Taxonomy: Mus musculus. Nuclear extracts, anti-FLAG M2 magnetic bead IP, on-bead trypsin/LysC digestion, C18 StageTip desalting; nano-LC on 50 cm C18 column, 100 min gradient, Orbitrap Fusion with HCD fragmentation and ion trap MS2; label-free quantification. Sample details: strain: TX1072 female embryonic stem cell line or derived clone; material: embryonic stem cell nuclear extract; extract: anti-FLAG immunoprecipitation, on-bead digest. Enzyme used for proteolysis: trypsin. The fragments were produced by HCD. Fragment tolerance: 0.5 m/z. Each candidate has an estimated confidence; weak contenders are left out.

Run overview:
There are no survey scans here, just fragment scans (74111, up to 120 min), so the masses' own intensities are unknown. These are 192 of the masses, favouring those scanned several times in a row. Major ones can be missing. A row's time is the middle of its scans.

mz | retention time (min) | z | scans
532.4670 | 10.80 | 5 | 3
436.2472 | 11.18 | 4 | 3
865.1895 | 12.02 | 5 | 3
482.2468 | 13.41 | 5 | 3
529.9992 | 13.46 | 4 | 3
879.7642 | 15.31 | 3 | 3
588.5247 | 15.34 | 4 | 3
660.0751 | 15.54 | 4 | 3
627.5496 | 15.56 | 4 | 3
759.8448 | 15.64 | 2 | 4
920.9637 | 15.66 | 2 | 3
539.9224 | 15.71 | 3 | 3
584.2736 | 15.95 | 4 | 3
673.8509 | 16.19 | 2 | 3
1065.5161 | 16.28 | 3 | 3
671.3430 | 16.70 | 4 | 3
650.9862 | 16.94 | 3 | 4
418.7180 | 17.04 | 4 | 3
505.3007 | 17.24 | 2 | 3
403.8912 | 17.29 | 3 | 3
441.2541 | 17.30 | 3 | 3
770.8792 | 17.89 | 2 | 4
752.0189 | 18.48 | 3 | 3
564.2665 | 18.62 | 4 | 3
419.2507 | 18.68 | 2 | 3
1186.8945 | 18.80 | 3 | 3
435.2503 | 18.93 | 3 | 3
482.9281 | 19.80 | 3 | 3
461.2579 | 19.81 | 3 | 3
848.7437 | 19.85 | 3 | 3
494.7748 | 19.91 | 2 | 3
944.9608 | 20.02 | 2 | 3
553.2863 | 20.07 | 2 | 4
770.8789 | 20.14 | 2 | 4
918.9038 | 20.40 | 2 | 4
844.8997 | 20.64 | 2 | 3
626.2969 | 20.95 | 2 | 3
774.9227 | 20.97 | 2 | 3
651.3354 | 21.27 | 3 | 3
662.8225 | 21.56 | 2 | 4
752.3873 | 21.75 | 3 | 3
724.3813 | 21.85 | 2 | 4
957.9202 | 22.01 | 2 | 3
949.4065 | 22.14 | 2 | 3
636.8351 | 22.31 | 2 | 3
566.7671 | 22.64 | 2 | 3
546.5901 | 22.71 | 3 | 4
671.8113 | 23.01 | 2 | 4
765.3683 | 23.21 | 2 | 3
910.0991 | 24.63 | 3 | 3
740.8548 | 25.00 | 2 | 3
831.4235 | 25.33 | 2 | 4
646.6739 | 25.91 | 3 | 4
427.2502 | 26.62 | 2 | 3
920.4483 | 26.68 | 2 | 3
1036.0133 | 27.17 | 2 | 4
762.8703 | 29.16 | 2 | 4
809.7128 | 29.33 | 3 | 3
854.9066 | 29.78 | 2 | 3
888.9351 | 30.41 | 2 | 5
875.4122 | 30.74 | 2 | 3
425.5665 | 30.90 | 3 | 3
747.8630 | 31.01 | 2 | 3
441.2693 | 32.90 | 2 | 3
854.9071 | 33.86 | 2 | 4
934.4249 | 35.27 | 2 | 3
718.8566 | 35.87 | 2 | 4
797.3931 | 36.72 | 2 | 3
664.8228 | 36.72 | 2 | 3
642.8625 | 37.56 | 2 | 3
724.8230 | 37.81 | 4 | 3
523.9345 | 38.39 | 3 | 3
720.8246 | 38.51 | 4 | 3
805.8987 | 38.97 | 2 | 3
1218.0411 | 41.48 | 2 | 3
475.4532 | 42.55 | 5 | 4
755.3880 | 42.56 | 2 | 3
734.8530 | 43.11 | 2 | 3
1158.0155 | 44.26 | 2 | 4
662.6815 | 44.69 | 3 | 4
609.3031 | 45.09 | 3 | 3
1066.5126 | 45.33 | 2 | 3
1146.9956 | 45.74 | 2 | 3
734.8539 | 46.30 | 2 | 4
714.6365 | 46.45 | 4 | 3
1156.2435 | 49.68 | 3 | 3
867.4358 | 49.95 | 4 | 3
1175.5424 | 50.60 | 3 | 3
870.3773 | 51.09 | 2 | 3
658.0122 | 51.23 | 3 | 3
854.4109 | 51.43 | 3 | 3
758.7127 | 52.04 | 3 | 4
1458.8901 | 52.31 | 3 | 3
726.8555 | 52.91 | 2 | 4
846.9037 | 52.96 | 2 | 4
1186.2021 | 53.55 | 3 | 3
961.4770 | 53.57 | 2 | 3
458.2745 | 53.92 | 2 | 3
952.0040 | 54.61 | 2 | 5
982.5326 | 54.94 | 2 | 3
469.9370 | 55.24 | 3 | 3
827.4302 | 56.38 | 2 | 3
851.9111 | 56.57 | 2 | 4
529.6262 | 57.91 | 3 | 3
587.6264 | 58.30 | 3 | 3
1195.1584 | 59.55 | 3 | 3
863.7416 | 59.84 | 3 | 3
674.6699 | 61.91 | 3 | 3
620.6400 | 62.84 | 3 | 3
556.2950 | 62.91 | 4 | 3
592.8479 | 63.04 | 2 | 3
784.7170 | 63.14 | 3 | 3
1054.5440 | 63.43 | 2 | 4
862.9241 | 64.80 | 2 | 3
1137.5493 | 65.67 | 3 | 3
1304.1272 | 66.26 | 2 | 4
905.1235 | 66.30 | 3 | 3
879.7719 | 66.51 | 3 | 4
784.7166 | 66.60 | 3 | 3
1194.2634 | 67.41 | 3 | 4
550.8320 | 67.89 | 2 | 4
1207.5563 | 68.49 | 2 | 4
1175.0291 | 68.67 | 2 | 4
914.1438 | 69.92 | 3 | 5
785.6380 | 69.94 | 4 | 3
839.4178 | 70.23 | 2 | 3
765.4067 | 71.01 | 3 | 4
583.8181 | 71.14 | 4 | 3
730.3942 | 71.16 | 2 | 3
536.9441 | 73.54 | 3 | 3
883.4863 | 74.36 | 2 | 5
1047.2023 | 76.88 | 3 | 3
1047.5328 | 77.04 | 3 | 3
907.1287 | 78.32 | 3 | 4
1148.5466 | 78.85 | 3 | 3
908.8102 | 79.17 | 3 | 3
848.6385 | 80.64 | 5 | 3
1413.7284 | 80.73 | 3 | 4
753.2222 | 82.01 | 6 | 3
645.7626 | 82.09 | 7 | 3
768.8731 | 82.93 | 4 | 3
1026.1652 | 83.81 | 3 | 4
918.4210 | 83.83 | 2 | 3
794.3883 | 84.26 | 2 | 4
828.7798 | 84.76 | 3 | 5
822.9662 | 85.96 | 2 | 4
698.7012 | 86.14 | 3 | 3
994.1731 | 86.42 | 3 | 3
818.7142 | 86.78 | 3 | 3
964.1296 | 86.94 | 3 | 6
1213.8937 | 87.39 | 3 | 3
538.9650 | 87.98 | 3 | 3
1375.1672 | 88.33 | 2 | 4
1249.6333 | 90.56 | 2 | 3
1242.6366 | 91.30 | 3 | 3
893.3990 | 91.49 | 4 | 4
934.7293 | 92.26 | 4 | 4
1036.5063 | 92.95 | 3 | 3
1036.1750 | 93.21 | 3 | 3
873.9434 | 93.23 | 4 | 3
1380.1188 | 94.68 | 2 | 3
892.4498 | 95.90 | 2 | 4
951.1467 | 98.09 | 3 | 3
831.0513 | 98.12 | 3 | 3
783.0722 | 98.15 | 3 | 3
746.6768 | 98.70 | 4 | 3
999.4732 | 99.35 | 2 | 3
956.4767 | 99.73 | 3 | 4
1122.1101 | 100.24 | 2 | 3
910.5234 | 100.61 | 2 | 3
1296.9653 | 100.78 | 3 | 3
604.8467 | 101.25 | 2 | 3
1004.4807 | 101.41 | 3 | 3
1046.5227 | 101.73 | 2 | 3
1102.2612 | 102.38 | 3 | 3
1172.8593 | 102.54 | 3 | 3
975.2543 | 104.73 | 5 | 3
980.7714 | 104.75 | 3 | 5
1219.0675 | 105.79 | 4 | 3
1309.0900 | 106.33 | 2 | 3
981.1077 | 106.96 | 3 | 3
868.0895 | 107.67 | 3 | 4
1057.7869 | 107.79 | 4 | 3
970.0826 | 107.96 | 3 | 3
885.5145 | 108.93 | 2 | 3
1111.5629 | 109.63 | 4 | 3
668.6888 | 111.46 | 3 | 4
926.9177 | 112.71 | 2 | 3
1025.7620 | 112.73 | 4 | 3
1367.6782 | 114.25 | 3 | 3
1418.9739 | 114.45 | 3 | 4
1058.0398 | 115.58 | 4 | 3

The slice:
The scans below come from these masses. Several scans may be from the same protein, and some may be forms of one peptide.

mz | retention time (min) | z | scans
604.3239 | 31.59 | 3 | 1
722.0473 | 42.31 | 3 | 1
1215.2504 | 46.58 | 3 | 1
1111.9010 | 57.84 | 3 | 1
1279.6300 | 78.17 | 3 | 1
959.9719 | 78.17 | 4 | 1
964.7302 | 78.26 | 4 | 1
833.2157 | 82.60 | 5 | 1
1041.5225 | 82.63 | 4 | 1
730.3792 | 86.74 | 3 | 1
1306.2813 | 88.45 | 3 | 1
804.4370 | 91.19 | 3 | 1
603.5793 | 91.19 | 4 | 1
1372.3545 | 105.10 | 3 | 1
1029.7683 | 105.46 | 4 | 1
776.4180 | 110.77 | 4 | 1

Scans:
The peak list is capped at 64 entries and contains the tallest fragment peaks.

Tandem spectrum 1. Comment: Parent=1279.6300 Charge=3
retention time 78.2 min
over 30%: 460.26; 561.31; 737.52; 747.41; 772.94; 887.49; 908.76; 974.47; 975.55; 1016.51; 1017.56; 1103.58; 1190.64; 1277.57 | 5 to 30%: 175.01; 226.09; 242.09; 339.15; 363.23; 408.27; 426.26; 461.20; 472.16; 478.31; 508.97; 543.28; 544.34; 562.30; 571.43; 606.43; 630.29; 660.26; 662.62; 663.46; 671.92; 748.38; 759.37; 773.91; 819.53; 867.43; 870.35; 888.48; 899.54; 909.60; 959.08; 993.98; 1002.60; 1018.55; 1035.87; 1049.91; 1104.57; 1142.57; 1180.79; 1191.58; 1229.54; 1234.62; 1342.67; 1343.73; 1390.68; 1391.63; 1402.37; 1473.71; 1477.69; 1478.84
Sequence: RDISASEGASPASLMAMGTTSPQLSLSSSPTASVTPSTR, 99%
Protein: Cytospin-A (Specc1l, Q2KN98)
Fragment assignments: y1 175.01 | y3 363.23 | y4 460.26 | y5 561.31 | y6 660.26 | y7 747.41 | y10 1016.51 | y10 2+ 508.97 | y11 1103.58 | y12 1190.64 | y13 1277.57 | y14 1390.68 | y15 1477.69 | b4 472.16 | b5 543.28 | b6 630.29 | b7 759.37 | b9 887.49 | b10 974.47 | b12 1142.57 | b13 1229.54 | b14 1342.67 | b14 2+ 671.92 | b15 1473.71 | b15 2+ 737.52 | b16 2+ 772.94 | b24 2+ 1180.79 | b9-NH3 870.35 | b20-H2O 2+ 959.08 | b29-H2O 2+ 1402.37 | y18 2+ or b19-H2O 2+ 908.76 | y20 2+ or b21-H2O 2+ 1002.60 | y4 isotope 461.20 | y5 isotope 562.30 | y7 isotope 748.38 | b9 isotope 888.48 | b10 isotope 975.55 | y10 isotope 1017.56 | y11 isotope 1104.57 | y12 isotope 1191.58 | b14 isotope 1343.73 | y14 isotope 1391.63 | y15 isotope 1478.84

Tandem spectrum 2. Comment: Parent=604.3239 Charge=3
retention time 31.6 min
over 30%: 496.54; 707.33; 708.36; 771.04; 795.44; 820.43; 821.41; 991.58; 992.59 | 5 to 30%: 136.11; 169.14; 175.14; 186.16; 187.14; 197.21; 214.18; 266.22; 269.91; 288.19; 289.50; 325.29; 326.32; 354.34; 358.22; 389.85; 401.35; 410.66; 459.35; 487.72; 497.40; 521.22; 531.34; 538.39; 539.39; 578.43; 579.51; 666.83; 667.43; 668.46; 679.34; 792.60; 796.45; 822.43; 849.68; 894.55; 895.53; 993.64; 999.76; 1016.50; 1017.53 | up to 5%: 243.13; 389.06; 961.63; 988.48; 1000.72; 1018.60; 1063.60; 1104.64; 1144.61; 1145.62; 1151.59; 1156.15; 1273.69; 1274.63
Sequence: RSNYGELPVQEHLLR, 99%
Protein: Cytospin-A (Specc1l, Q2KN98)
Fragment assignments: y1 175.14 | y2 288.19 | y3 401.35 | y4 538.39 | y4 2+ 269.91 | y5 667.43 | y6 795.44 | y7 894.55 | y8 991.58 | y8 2+ 496.54 | y9 1104.64 | b3 358.22 | b4 521.22 | b5 578.43 | b6 707.33 | b6 2+ 354.34 | b7 820.43 | b7 2+ 410.66 | b8 2+ 459.35 | b9 1016.50 | b10 1144.61 | b11 1273.69 | a6 679.34 | Imm-Y 136.11 | y4 isotope 539.39 | b5 isotope 579.51 | y5 isotope 668.46 | b6 isotope 708.36 | y6 isotope 796.45 | b7 isotope 821.41 | y7 isotope 895.53 | y8 isotope 992.59 | b9 isotope 1017.53 | b10 isotope 1145.62 | b11 isotope 1274.63

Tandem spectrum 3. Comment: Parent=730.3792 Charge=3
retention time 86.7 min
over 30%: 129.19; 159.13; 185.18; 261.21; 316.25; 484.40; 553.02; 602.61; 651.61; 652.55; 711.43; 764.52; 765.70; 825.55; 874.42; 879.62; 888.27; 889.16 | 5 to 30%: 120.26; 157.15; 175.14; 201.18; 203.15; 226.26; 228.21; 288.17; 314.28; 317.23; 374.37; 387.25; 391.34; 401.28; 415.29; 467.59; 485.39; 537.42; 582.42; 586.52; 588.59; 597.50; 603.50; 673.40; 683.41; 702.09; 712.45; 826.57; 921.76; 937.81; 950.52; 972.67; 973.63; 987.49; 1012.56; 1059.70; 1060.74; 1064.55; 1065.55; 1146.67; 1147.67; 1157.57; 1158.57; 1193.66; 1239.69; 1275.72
Sequence: SDLVPKENLENWLNYLNK, 99%
Protein: Guanine nucleotide-binding protein-like 3 (Gnl3, Q8CI11)
Fragment assignments: y2 261.21 | y3 374.37 | y4 537.42 | y5 651.61 | y6 764.52 | y7 950.52 | y8 1064.55 | y9 1193.66 | y9 2+ 597.50 | y14 2+ 888.27 | y15 2+ 937.81 | b2 203.15 | b3 316.25 | b4 415.29 | b11 1239.69 | y1-H2O 129.19 | b2-H2O 185.18 | a2 175.14 | a3 288.17 | a4 387.25 | Imm-W 159.13 | y8 isotope 1065.55

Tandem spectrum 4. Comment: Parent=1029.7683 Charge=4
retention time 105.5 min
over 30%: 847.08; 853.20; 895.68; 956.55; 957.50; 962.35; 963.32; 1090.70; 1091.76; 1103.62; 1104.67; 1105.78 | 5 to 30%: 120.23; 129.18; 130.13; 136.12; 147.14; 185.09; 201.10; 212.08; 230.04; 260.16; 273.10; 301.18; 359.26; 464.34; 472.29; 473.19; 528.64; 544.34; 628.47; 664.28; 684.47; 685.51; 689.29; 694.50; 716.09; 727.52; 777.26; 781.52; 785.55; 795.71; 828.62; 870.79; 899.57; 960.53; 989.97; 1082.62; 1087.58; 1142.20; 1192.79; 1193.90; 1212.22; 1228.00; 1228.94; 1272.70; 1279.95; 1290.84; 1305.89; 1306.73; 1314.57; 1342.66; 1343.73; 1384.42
Sequence: NWYQGDNHNKPMNPLITGVFGATAGAASVFGNTPLDVIK as its M+1 isotope, 85%
Protein: Tricarboxylate transport protein, mitochondrial (Slc25a1, Q8JZU2)
Fragment assignments: y1 147.14 | y2 260.16 | y3 359.26 | y6 684.47 | y7 785.55 | y8 899.57 | y9 956.55 | y10 1103.62 | b2 301.18 | b3 464.34 | b16 2+ 962.35 | b19 2+ 1090.70 | b19 3+ 727.52 | b21 2+ 1192.79 | b21 3+ 795.71 | b22 2+ 1228.00 | b23 3+ 853.20 | b24 2+ 1314.57 | y1-H2O 129.18 | a2 273.10 | y12-NH3 or y37 3+ 1272.70 | b25 2+ or y13-H2O 1342.66 | Imm-F 120.23 | Imm-Y 136.12 | y6 isotope 685.51

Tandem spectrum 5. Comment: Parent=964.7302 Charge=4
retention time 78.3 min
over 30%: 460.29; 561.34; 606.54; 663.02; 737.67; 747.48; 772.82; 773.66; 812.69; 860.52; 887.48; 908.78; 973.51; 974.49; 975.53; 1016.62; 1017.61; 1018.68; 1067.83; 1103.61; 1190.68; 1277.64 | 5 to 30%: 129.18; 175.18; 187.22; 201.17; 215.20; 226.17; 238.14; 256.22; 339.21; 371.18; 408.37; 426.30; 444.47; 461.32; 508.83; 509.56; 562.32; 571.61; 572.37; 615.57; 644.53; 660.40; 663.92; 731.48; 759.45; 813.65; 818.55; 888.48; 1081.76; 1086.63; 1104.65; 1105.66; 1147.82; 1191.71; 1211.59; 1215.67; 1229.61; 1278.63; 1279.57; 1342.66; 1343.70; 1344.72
Sequence: RDISASEGASPASLMAM(ox)GTTSPQLSLSSSPTASVTPSTR as its M+3 isotope, 75%; RDISASEGASPASLM(ox)AMGTTSPQLSLSSSPTASVTPSTR as its M+3 isotope, 10%
The peaks do not settle the modification site.
Protein: Cytospin-A (Specc1l, Q2KN98)
Fragment assignments for the leading candidate: y1 175.18 | y4 460.29 | y5 561.34 | y6 660.40 | y7 747.48 | y8 818.55 | y10 1016.62 | y10 2+ 508.83 | y11 1103.61 | y12 1190.68 | y13 1277.64 | y18 2+ 908.78 | y22 2+ 1081.76 | b7 759.45 | b9 887.48 | b9 2+ 444.47 | b10 974.49 | b13 1229.61 | b13 2+ 615.57 | b14 1342.66 | b15 2+ 737.67 | b16 2+ 772.82 | b22 2+ 1067.83 | y11-NH3 1086.63 | b13-H2O 1211.59 | a1 129.18 | y4 isotope 461.32 | y5 isotope 562.32 | b9 isotope 888.48 | b10 isotope 975.53 | y10 isotope 1017.61 | y11 isotope 1104.65 | y12 isotope 1191.71 | y13 isotope 1278.63

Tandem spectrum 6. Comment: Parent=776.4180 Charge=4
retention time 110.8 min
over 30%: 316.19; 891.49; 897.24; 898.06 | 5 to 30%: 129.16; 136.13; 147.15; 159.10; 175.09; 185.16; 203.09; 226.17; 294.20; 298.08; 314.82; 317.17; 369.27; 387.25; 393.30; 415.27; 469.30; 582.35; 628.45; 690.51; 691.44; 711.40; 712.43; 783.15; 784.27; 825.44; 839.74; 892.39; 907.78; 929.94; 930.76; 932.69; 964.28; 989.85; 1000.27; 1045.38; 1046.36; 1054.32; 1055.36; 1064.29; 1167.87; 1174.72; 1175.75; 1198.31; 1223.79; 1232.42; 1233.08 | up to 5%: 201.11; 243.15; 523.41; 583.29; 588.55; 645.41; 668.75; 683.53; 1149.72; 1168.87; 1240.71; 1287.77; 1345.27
Compared with scan 3, the neutral mass is about 913.53 Da heavier. Recurring here: scan 3's b2, b3 and b4. Moved by the same mass, divided by the ion's charge: scan 3's y2 to 1174.72 (y10 here), y3 to 1287.77 (y11 here), y9 2+ to 1054.32 (y17 2+ here).
Sequence: SDLVPKENLENWLNYLNKELPTVVFK, 99%
Protein: Guanine nucleotide-binding protein-like 3 (Gnl3, Q8CI11)
Fragment assignments: y1 147.15 | y2 294.20 | y3 393.30 | y6 690.51 | y10 1174.72 | y11 1287.77 | y13 2+ 783.15 | y14 2+ 839.74 | y16 2+ 989.85 | y17 2+ 1054.32 | y19 2+ 1167.87 | y20 2+ 1232.42 | y22 3+ 897.24 | y23 3+ 929.94 | b2 203.09 | b3 316.19 | b4 415.27 | y1-H2O 129.16 | b2-H2O 185.16 | b20-H2O 2+ 1198.31 | a2 175.09 | a4 387.25 | y15 2+ or y8 932.69 | Imm-Y 136.13 | Imm-W 159.10 | y6 isotope 691.44 | y10 isotope 1175.75

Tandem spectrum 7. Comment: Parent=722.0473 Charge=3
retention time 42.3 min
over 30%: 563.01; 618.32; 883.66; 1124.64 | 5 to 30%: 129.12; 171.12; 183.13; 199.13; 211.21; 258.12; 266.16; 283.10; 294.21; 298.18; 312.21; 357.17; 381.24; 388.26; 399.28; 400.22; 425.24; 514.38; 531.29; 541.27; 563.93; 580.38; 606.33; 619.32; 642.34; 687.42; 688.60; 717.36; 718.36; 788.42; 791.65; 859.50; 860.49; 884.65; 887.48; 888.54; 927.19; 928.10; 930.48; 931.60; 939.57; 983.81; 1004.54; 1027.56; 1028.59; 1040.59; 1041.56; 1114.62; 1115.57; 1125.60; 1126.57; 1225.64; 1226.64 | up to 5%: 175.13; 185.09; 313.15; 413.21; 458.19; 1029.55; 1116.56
Sequence: TPLSPSPMKTPPAAAVSPMQR, 99%
Protein: Cytospin-A (Specc1l, Q2KN98)
Fragment assignments: y1 175.13 | y4 531.29 | y4 2+ 266.16 | y5 618.32 | y6 717.36 | y7 788.42 | y8 859.50 | y9 930.48 | y10 1027.56 | y10 2+ 514.38 | y11 1124.64 | y11 2+ 563.01 | y12 1225.64 | y15 2+ 791.65 | y17 2+ 883.66 | y18 2+ 927.19 | y19 2+ 983.81 | b2 199.13 | b3 312.21 | b4 399.28 | b9 939.57 | b10 1040.59 | b3-H2O 294.21 | b4-H2O 381.24 | a2 171.12 | b4 isotope 400.22 | y5 isotope 619.32 | y6 isotope 718.36 | y8 isotope 860.49 | y10 isotope 1028.59 | b10 isotope 1041.56 | y11 isotope 1125.60 | y12 isotope 1226.64

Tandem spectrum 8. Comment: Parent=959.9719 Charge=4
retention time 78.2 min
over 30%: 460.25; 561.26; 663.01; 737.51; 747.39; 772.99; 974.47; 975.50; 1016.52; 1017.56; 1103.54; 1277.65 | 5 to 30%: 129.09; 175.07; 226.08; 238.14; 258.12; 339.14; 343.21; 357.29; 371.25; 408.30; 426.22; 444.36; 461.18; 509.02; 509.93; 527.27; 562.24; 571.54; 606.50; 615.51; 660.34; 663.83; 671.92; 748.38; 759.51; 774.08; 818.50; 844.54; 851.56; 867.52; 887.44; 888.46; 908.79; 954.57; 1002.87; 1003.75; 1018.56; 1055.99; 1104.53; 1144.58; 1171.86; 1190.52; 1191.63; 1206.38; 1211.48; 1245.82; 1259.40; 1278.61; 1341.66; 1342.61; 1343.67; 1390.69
The same neutral mass as scan 1, in a different charge state and at about the same time. Recurring here: scan 1's y6, y7, y10, y10 2+, y11, y12, y13 and y14.
Sequence: RDISASEGASPASLMAMGTTSPQLSLSSSPTASVTPSTR, 99%
Protein: Cytospin-A (Specc1l, Q2KN98)
Fragment assignments: y1 175.07 | y4 460.25 | y5 561.26 | y6 660.34 | y7 747.39 | y8 818.50 | y10 1016.52 | y10 2+ 509.02 | y11 1103.54 | y12 1190.52 | y13 1277.65 | y14 1390.69 | b7 759.51 | b9 887.44 | b9 2+ 444.36 | b10 974.47 | b13 2+ 615.51 | b14 1342.61 | b14 2+ 671.92 | b15 2+ 737.51 | b16 2+ 772.99 | y2-H2O 258.12 | b13-H2O 1211.48 | a1 129.09 | a3 357.29 | y4 isotope 461.18 | y5 isotope 562.24 | y7 isotope 748.38 | b9 isotope 888.46 | b10 isotope 975.50 | y10 isotope 1017.56 | y11 isotope 1104.53 | y12 isotope 1191.63 | y13 isotope 1278.61 | b14 isotope 1343.67

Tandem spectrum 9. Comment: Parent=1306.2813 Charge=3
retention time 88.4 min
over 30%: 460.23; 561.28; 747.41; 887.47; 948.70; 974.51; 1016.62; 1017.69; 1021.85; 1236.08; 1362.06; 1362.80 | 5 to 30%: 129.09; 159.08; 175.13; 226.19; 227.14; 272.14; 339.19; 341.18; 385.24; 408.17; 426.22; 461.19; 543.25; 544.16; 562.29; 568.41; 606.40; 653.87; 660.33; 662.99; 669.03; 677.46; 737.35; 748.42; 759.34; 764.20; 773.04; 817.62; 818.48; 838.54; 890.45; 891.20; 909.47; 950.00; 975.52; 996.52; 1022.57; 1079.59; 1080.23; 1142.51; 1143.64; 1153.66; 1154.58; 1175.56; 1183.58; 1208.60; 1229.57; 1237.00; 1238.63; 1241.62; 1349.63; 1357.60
Against scan 1, the neutral mass is about 79.95 Da heavier. Recurring here: that scan's b15 2+, b16 2+, y1, y4, y5, y6, y7 and y10. Moved by the same mass: that scan's y11 to 1183.58, y13 to 1357.60.
Sequence: RDISASEGASPASLMAMGTTSPQLSLSSS(ph)PTASVTPSTR, 90%
Protein: Cytospin-A (Specc1l, Q2KN98)
Fragment assignments: y1 175.13 | y4 460.23 | y5 561.28 | y6 660.33 | y7 747.41 | y8 818.48 | y10 1016.62 | y11 1183.58 | y13 1357.60 | y18 2+ 948.70 | b2 272.14 | b3 385.24 | b7 759.34 | b9 887.47 | b10 974.51 | b12 1142.51 | b13 1229.57 | b15 2+ 737.35 | b16 2+ 773.04 | b17 2+ 838.54 | a1 129.09 | b5 or y5-H2O 543.25 | y4 isotope 461.19 | y5 isotope 562.29 | y7 isotope 748.42 | b10 isotope 975.52 | y10 isotope 1017.69 | b12 isotope 1143.64

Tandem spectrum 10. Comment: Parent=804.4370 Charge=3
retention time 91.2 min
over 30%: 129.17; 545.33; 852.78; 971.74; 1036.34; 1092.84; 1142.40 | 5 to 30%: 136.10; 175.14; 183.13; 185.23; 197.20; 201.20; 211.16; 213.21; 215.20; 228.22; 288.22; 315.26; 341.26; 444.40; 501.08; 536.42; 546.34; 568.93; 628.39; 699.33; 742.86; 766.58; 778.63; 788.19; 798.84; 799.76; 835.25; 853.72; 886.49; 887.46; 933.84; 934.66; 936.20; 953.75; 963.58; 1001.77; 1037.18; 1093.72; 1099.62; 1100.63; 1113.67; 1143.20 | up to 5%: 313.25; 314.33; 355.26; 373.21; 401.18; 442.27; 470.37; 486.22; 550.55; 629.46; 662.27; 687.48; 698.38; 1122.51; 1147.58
Sequence: KVIEASDIVLEVLDARDPLGCR, 99%
Protein: Guanine nucleotide-binding protein-like 3 (Gnl3, Q8CI11)
Fragment assignments: y1 175.14 | y5 545.33 | y8 887.46 | y8 2+ 444.40 | y14 2+ 778.63 | y15 2+ 835.25 | y17 2+ 936.20 | y18 2+ 971.74 | y19 2+ 1036.34 | y20 2+ 1092.84 | y21 2+ 1142.40 | b2 228.22 | b3 341.26 | b4 470.37 | b6 628.39 | b17 2+ 933.84 | b2-NH3 211.16 | a3 313.25 | a4 442.27 | y5 isotope 546.34

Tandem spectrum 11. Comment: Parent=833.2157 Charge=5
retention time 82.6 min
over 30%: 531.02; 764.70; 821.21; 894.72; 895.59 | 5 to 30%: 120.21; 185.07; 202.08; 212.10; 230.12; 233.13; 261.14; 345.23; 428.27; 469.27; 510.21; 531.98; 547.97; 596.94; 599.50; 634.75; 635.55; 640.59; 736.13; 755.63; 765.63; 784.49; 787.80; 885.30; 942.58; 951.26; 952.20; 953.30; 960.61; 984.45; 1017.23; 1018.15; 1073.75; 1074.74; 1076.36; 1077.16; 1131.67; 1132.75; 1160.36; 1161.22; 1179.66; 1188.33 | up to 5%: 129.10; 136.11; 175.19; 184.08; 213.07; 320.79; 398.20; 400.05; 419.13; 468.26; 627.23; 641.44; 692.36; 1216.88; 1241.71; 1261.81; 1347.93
Sequence: NDPNWANSPSKEKDFLSCDLIFLGSDAHPPLLPDRPR, 99%
Protein: Gap junction beta-5 protein (Gjb5, Q02739)
Fragment assignments: y1 175.19 | y3 428.27 | y5 2+ 320.79 | y9 2+ 531.02 | y10 2+ 599.50 | y12 2+ 692.36 | y13 2+ 736.13 | y14 2+ 764.70 | y15 2+ 821.21 | y16 2+ 894.72 | y17 2+ 951.26 | y21 2+ 1160.36 | y22 2+ 1216.88 | y24 2+ 1347.93 | b2 230.12 | b5 627.23 | b18 2+ 1017.23 | b20 2+ 1131.67 | b21 2+ 1188.33 | b22 2+ 1261.81 | b2-H2O 212.10 | a2 202.08 | Imm-F 120.21

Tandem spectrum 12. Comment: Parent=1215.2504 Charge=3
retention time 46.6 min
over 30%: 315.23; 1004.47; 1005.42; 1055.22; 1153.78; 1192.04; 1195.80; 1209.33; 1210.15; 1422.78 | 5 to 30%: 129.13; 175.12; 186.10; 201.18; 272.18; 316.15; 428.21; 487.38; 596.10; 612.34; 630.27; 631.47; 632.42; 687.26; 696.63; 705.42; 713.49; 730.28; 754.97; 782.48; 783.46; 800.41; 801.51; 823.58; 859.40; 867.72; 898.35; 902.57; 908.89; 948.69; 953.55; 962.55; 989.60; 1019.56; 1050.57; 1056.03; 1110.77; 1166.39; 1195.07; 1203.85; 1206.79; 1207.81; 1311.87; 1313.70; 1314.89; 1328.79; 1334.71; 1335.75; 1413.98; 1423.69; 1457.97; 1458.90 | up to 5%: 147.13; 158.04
Sequence: NAEISDVAPVEETRELSPEQSTAGKPSDGSSALDR as its M+1 isotope, 75%; NAEISDVAPVEETRELSPEQ(deam)STAGKPSDGSSALDR, 10%
A deamidated peptide is hard to tell from a heavier isotope of the unmodified one.
Protein: Guanine nucleotide-binding protein-like 3 (Gnl3, Q8CI11)
Fragment assignments for the leading candidate: y1 175.12 | y7 705.42 | y10 1004.47 | y23 2+ 1195.07 | y27 3+ 948.69 | y28 2+ 1457.97 | y29 3+ 1005.42 | b2 186.10 | b3 315.23 | b4 428.21 | b6 630.27 | b8 800.41 | b22 2+ 1192.04 | y2-H2O 272.18 | y7-H2O 687.26 | b6-H2O 612.34 | b8-H2O 782.48 | b8-NH3 783.46

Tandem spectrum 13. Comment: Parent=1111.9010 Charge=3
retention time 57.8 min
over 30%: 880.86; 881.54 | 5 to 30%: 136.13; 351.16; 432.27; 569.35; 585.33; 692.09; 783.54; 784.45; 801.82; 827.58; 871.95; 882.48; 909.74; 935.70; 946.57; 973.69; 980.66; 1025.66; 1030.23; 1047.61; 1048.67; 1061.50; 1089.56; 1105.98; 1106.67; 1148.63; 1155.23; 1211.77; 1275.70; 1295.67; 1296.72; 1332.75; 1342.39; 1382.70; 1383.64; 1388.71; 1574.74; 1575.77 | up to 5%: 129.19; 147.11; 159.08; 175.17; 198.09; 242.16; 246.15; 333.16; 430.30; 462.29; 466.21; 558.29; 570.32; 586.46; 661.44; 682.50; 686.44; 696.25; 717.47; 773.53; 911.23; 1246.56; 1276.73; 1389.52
Sequence: STLQQLLKLPQEEGDHQIADAETAEEVKGR, 90%
Protein: Condensin complex subunit 1 (Ncapd2, Q8K2Z4)
Fragment assignments: y1 175.17 | y6 717.47 | y10 1089.56 | y15 2+ 827.58 | y20 2+ 1106.67 | y21 2+ 1155.23 | y22 2+ 1211.77 | b4 430.30 | b5 558.29 | b9 1025.66 | b14 2+ 783.54 | b16 2+ 909.74 | b17 2+ 973.69 | b18 2+ 1030.23 | y12 or y23 2+ 1275.70 | parent-H2O 3+ 1105.98

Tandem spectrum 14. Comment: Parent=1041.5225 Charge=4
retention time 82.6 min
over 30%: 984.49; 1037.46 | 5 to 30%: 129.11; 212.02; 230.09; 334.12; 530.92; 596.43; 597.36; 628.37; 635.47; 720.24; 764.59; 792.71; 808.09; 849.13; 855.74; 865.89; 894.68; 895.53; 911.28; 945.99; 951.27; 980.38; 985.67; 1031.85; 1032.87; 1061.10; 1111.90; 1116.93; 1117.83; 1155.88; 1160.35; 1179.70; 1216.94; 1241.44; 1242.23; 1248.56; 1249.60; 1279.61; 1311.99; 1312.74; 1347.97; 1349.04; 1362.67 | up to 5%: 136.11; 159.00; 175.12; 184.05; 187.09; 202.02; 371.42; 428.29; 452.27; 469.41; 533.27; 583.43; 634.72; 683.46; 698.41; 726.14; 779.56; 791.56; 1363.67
Sequence: NDPNWANSPSKEKDFLSCDLIFLGSDAHPPLLPDRPR as its M+1 isotope, 95%
Protein: Gap junction beta-5 protein (Gjb5, Q02739)
Fragment assignments: y1 175.12 | y3 428.29 | y9 2+ 530.92 | y14 2+ 764.59 | y16 2+ 894.68 | y17 2+ 951.27 | y20 2+ 1116.93 | y21 2+ 1160.35 | y22 2+ 1216.94 | y24 2+ 1347.97 | y26 3+ 984.49 | y31 3+ 1155.88 | y33 3+ 1241.44 | y35 3+ 1311.99 | b2 230.09 | b6 698.41 | b15 2+ 865.89 | b2-H2O 212.02 | a2 202.02 | Imm-W 159.00

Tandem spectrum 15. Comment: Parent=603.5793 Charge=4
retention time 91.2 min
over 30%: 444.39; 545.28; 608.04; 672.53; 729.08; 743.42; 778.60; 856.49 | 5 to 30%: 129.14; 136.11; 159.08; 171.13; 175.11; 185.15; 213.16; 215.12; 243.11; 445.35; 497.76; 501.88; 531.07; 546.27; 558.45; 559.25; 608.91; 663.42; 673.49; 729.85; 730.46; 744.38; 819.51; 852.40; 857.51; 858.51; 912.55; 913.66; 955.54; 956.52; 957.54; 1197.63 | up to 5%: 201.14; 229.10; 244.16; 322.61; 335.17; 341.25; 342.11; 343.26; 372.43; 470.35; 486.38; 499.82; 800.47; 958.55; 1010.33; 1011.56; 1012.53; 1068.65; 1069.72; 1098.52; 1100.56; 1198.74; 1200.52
Same neutral mass as scan 10, at another charge and at about the same time. The peaks in common include that scan's b3, b4, y1, y5, y8 2+ and y14 2+.
Sequence: KVIEASDIVLEVLDARDPLGCR, 99%
Protein: Guanine nucleotide-binding protein-like 3 (Gnl3, Q8CI11)
Fragment assignments: y1 175.11 | y3 335.17 | y5 545.28 | y8 2+ 444.39 | y9 2+ 501.88 | y10 2+ 558.45 | y11 2+ 608.04 | y12 2+ 672.53 | y13 2+ 729.08 | y14 2+ 778.60 | b3 341.25 | b3 2+ 171.13 | b4 470.35 | b7 743.42 | b7 2+ 372.43 | b8 856.49 | b9 955.54 | b10 1068.65 | b11 1197.63 | y10-NH3 1098.52 | y12-H2O 2+ 663.42 | y5 isotope 546.27 | b7 isotope 744.38 | b8 isotope 857.51 | b9 isotope 956.52 | b11 isotope 1198.74

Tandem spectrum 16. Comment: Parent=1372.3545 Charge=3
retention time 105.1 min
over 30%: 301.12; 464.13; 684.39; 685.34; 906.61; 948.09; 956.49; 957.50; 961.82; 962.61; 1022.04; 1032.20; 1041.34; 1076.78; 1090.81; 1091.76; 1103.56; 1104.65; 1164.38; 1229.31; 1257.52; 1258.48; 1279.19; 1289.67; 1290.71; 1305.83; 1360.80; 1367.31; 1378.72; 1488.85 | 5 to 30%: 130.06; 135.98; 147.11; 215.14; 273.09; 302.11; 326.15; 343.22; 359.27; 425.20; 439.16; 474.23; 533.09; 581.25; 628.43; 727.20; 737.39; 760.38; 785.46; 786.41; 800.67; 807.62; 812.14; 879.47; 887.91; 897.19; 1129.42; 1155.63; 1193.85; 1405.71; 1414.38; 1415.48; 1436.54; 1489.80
Sequence: NWYQGDNHNKPMNPLITGVFGATAGAASVFGNTPLDVIK, 99%
Protein: Tricarboxylate transport protein, mitochondrial (Slc25a1, Q8JZU2)
Fragment assignments: y1 147.11 | y3 359.27 | y4 474.23 | y6 684.39 | y6 2+ 343.22 | y7 785.46 | y9 956.49 | y10 1103.56 | y12 1289.67 | y13 1360.80 | y15 1488.85 | y26 2+ 1258.48 | b2 301.12 | b3 464.13 | b9 1129.42 | b10 1257.52 | b16 2+ 961.82 | b19 2+ 1090.81 | b20 2+ 1164.38 | y1-NH3 130.06 | a2 273.09 | Imm-Y 135.98 | y6 isotope 685.34 | y9 isotope 957.50 | y10 isotope 1104.65 | y12 isotope 1290.71 | y15 isotope 1489.80

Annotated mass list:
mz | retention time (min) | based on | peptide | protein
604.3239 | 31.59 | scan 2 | RSNYGELPVQEHLLR | Specc1l
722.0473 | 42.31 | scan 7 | TPLSPSPMKTPPAAAVSPMQR | Specc1l
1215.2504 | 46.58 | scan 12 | NAEISDVAPVEETRELSPEQSTAGKPSDGSSALDR as its M+1 isotope (uncertain) | Gnl3
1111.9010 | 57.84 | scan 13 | STLQQLLKLPQEEGDHQIADAETAEEVKGR | Ncapd2
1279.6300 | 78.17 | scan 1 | RDISASEGASPASLMAMGTTSPQLSLSSSPTASVTPSTR | Specc1l
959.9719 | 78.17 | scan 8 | RDISASEGASPASLMAMGTTSPQLSLSSSPTASVTPSTR | Specc1l
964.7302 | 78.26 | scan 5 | RDISASEGASPASLMAM(ox)GTTSPQLSLSSSPTASVTPSTR as its M+3 isotope (site uncertain) | Specc1l
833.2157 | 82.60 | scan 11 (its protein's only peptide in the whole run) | NDPNWANSPSKEKDFLSCDLIFLGSDAHPPLLPDRPR | Gjb5 (rests on one peptide)
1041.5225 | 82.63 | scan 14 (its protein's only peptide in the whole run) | NDPNWANSPSKEKDFLSCDLIFLGSDAHPPLLPDRPR as its M+1 isotope | Gjb5 (rests on one peptide)
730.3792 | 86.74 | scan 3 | SDLVPKENLENWLNYLNK | Gnl3
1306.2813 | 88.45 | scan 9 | RDISASEGASPASLMAMGTTSPQLSLSSS(ph)PTASVTPSTR | Specc1l
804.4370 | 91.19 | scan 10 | KVIEASDIVLEVLDARDPLGCR | Gnl3
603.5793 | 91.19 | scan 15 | KVIEASDIVLEVLDARDPLGCR | Gnl3
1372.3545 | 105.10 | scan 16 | NWYQGDNHNKPMNPLITGVFGATAGAASVFGNTPLDVIK | Slc25a1
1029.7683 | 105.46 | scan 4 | NWYQGDNHNKPMNPLITGVFGATAGAASVFGNTPLDVIK as its M+1 isotope | Slc25a1
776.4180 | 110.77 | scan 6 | SDLVPKENLENWLNYLNKELPTVVFK | Gnl3

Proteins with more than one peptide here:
- Scans 1, 2, 5, 7, 8 and 9: 3 peptides of Cytospin-A (Specc1l, Q2KN98). These scans cover residues 866-886, 906-920 and 954-992 of its 1118 residues.
- Scans 3, 6, 10, 12 and 15: 4 peptides of Guanine nucleotide-binding protein-like 3 (Gnl3, Q8CI11). These scans cover residues 134-155, 178-203 and 489-523 of its 538 residues.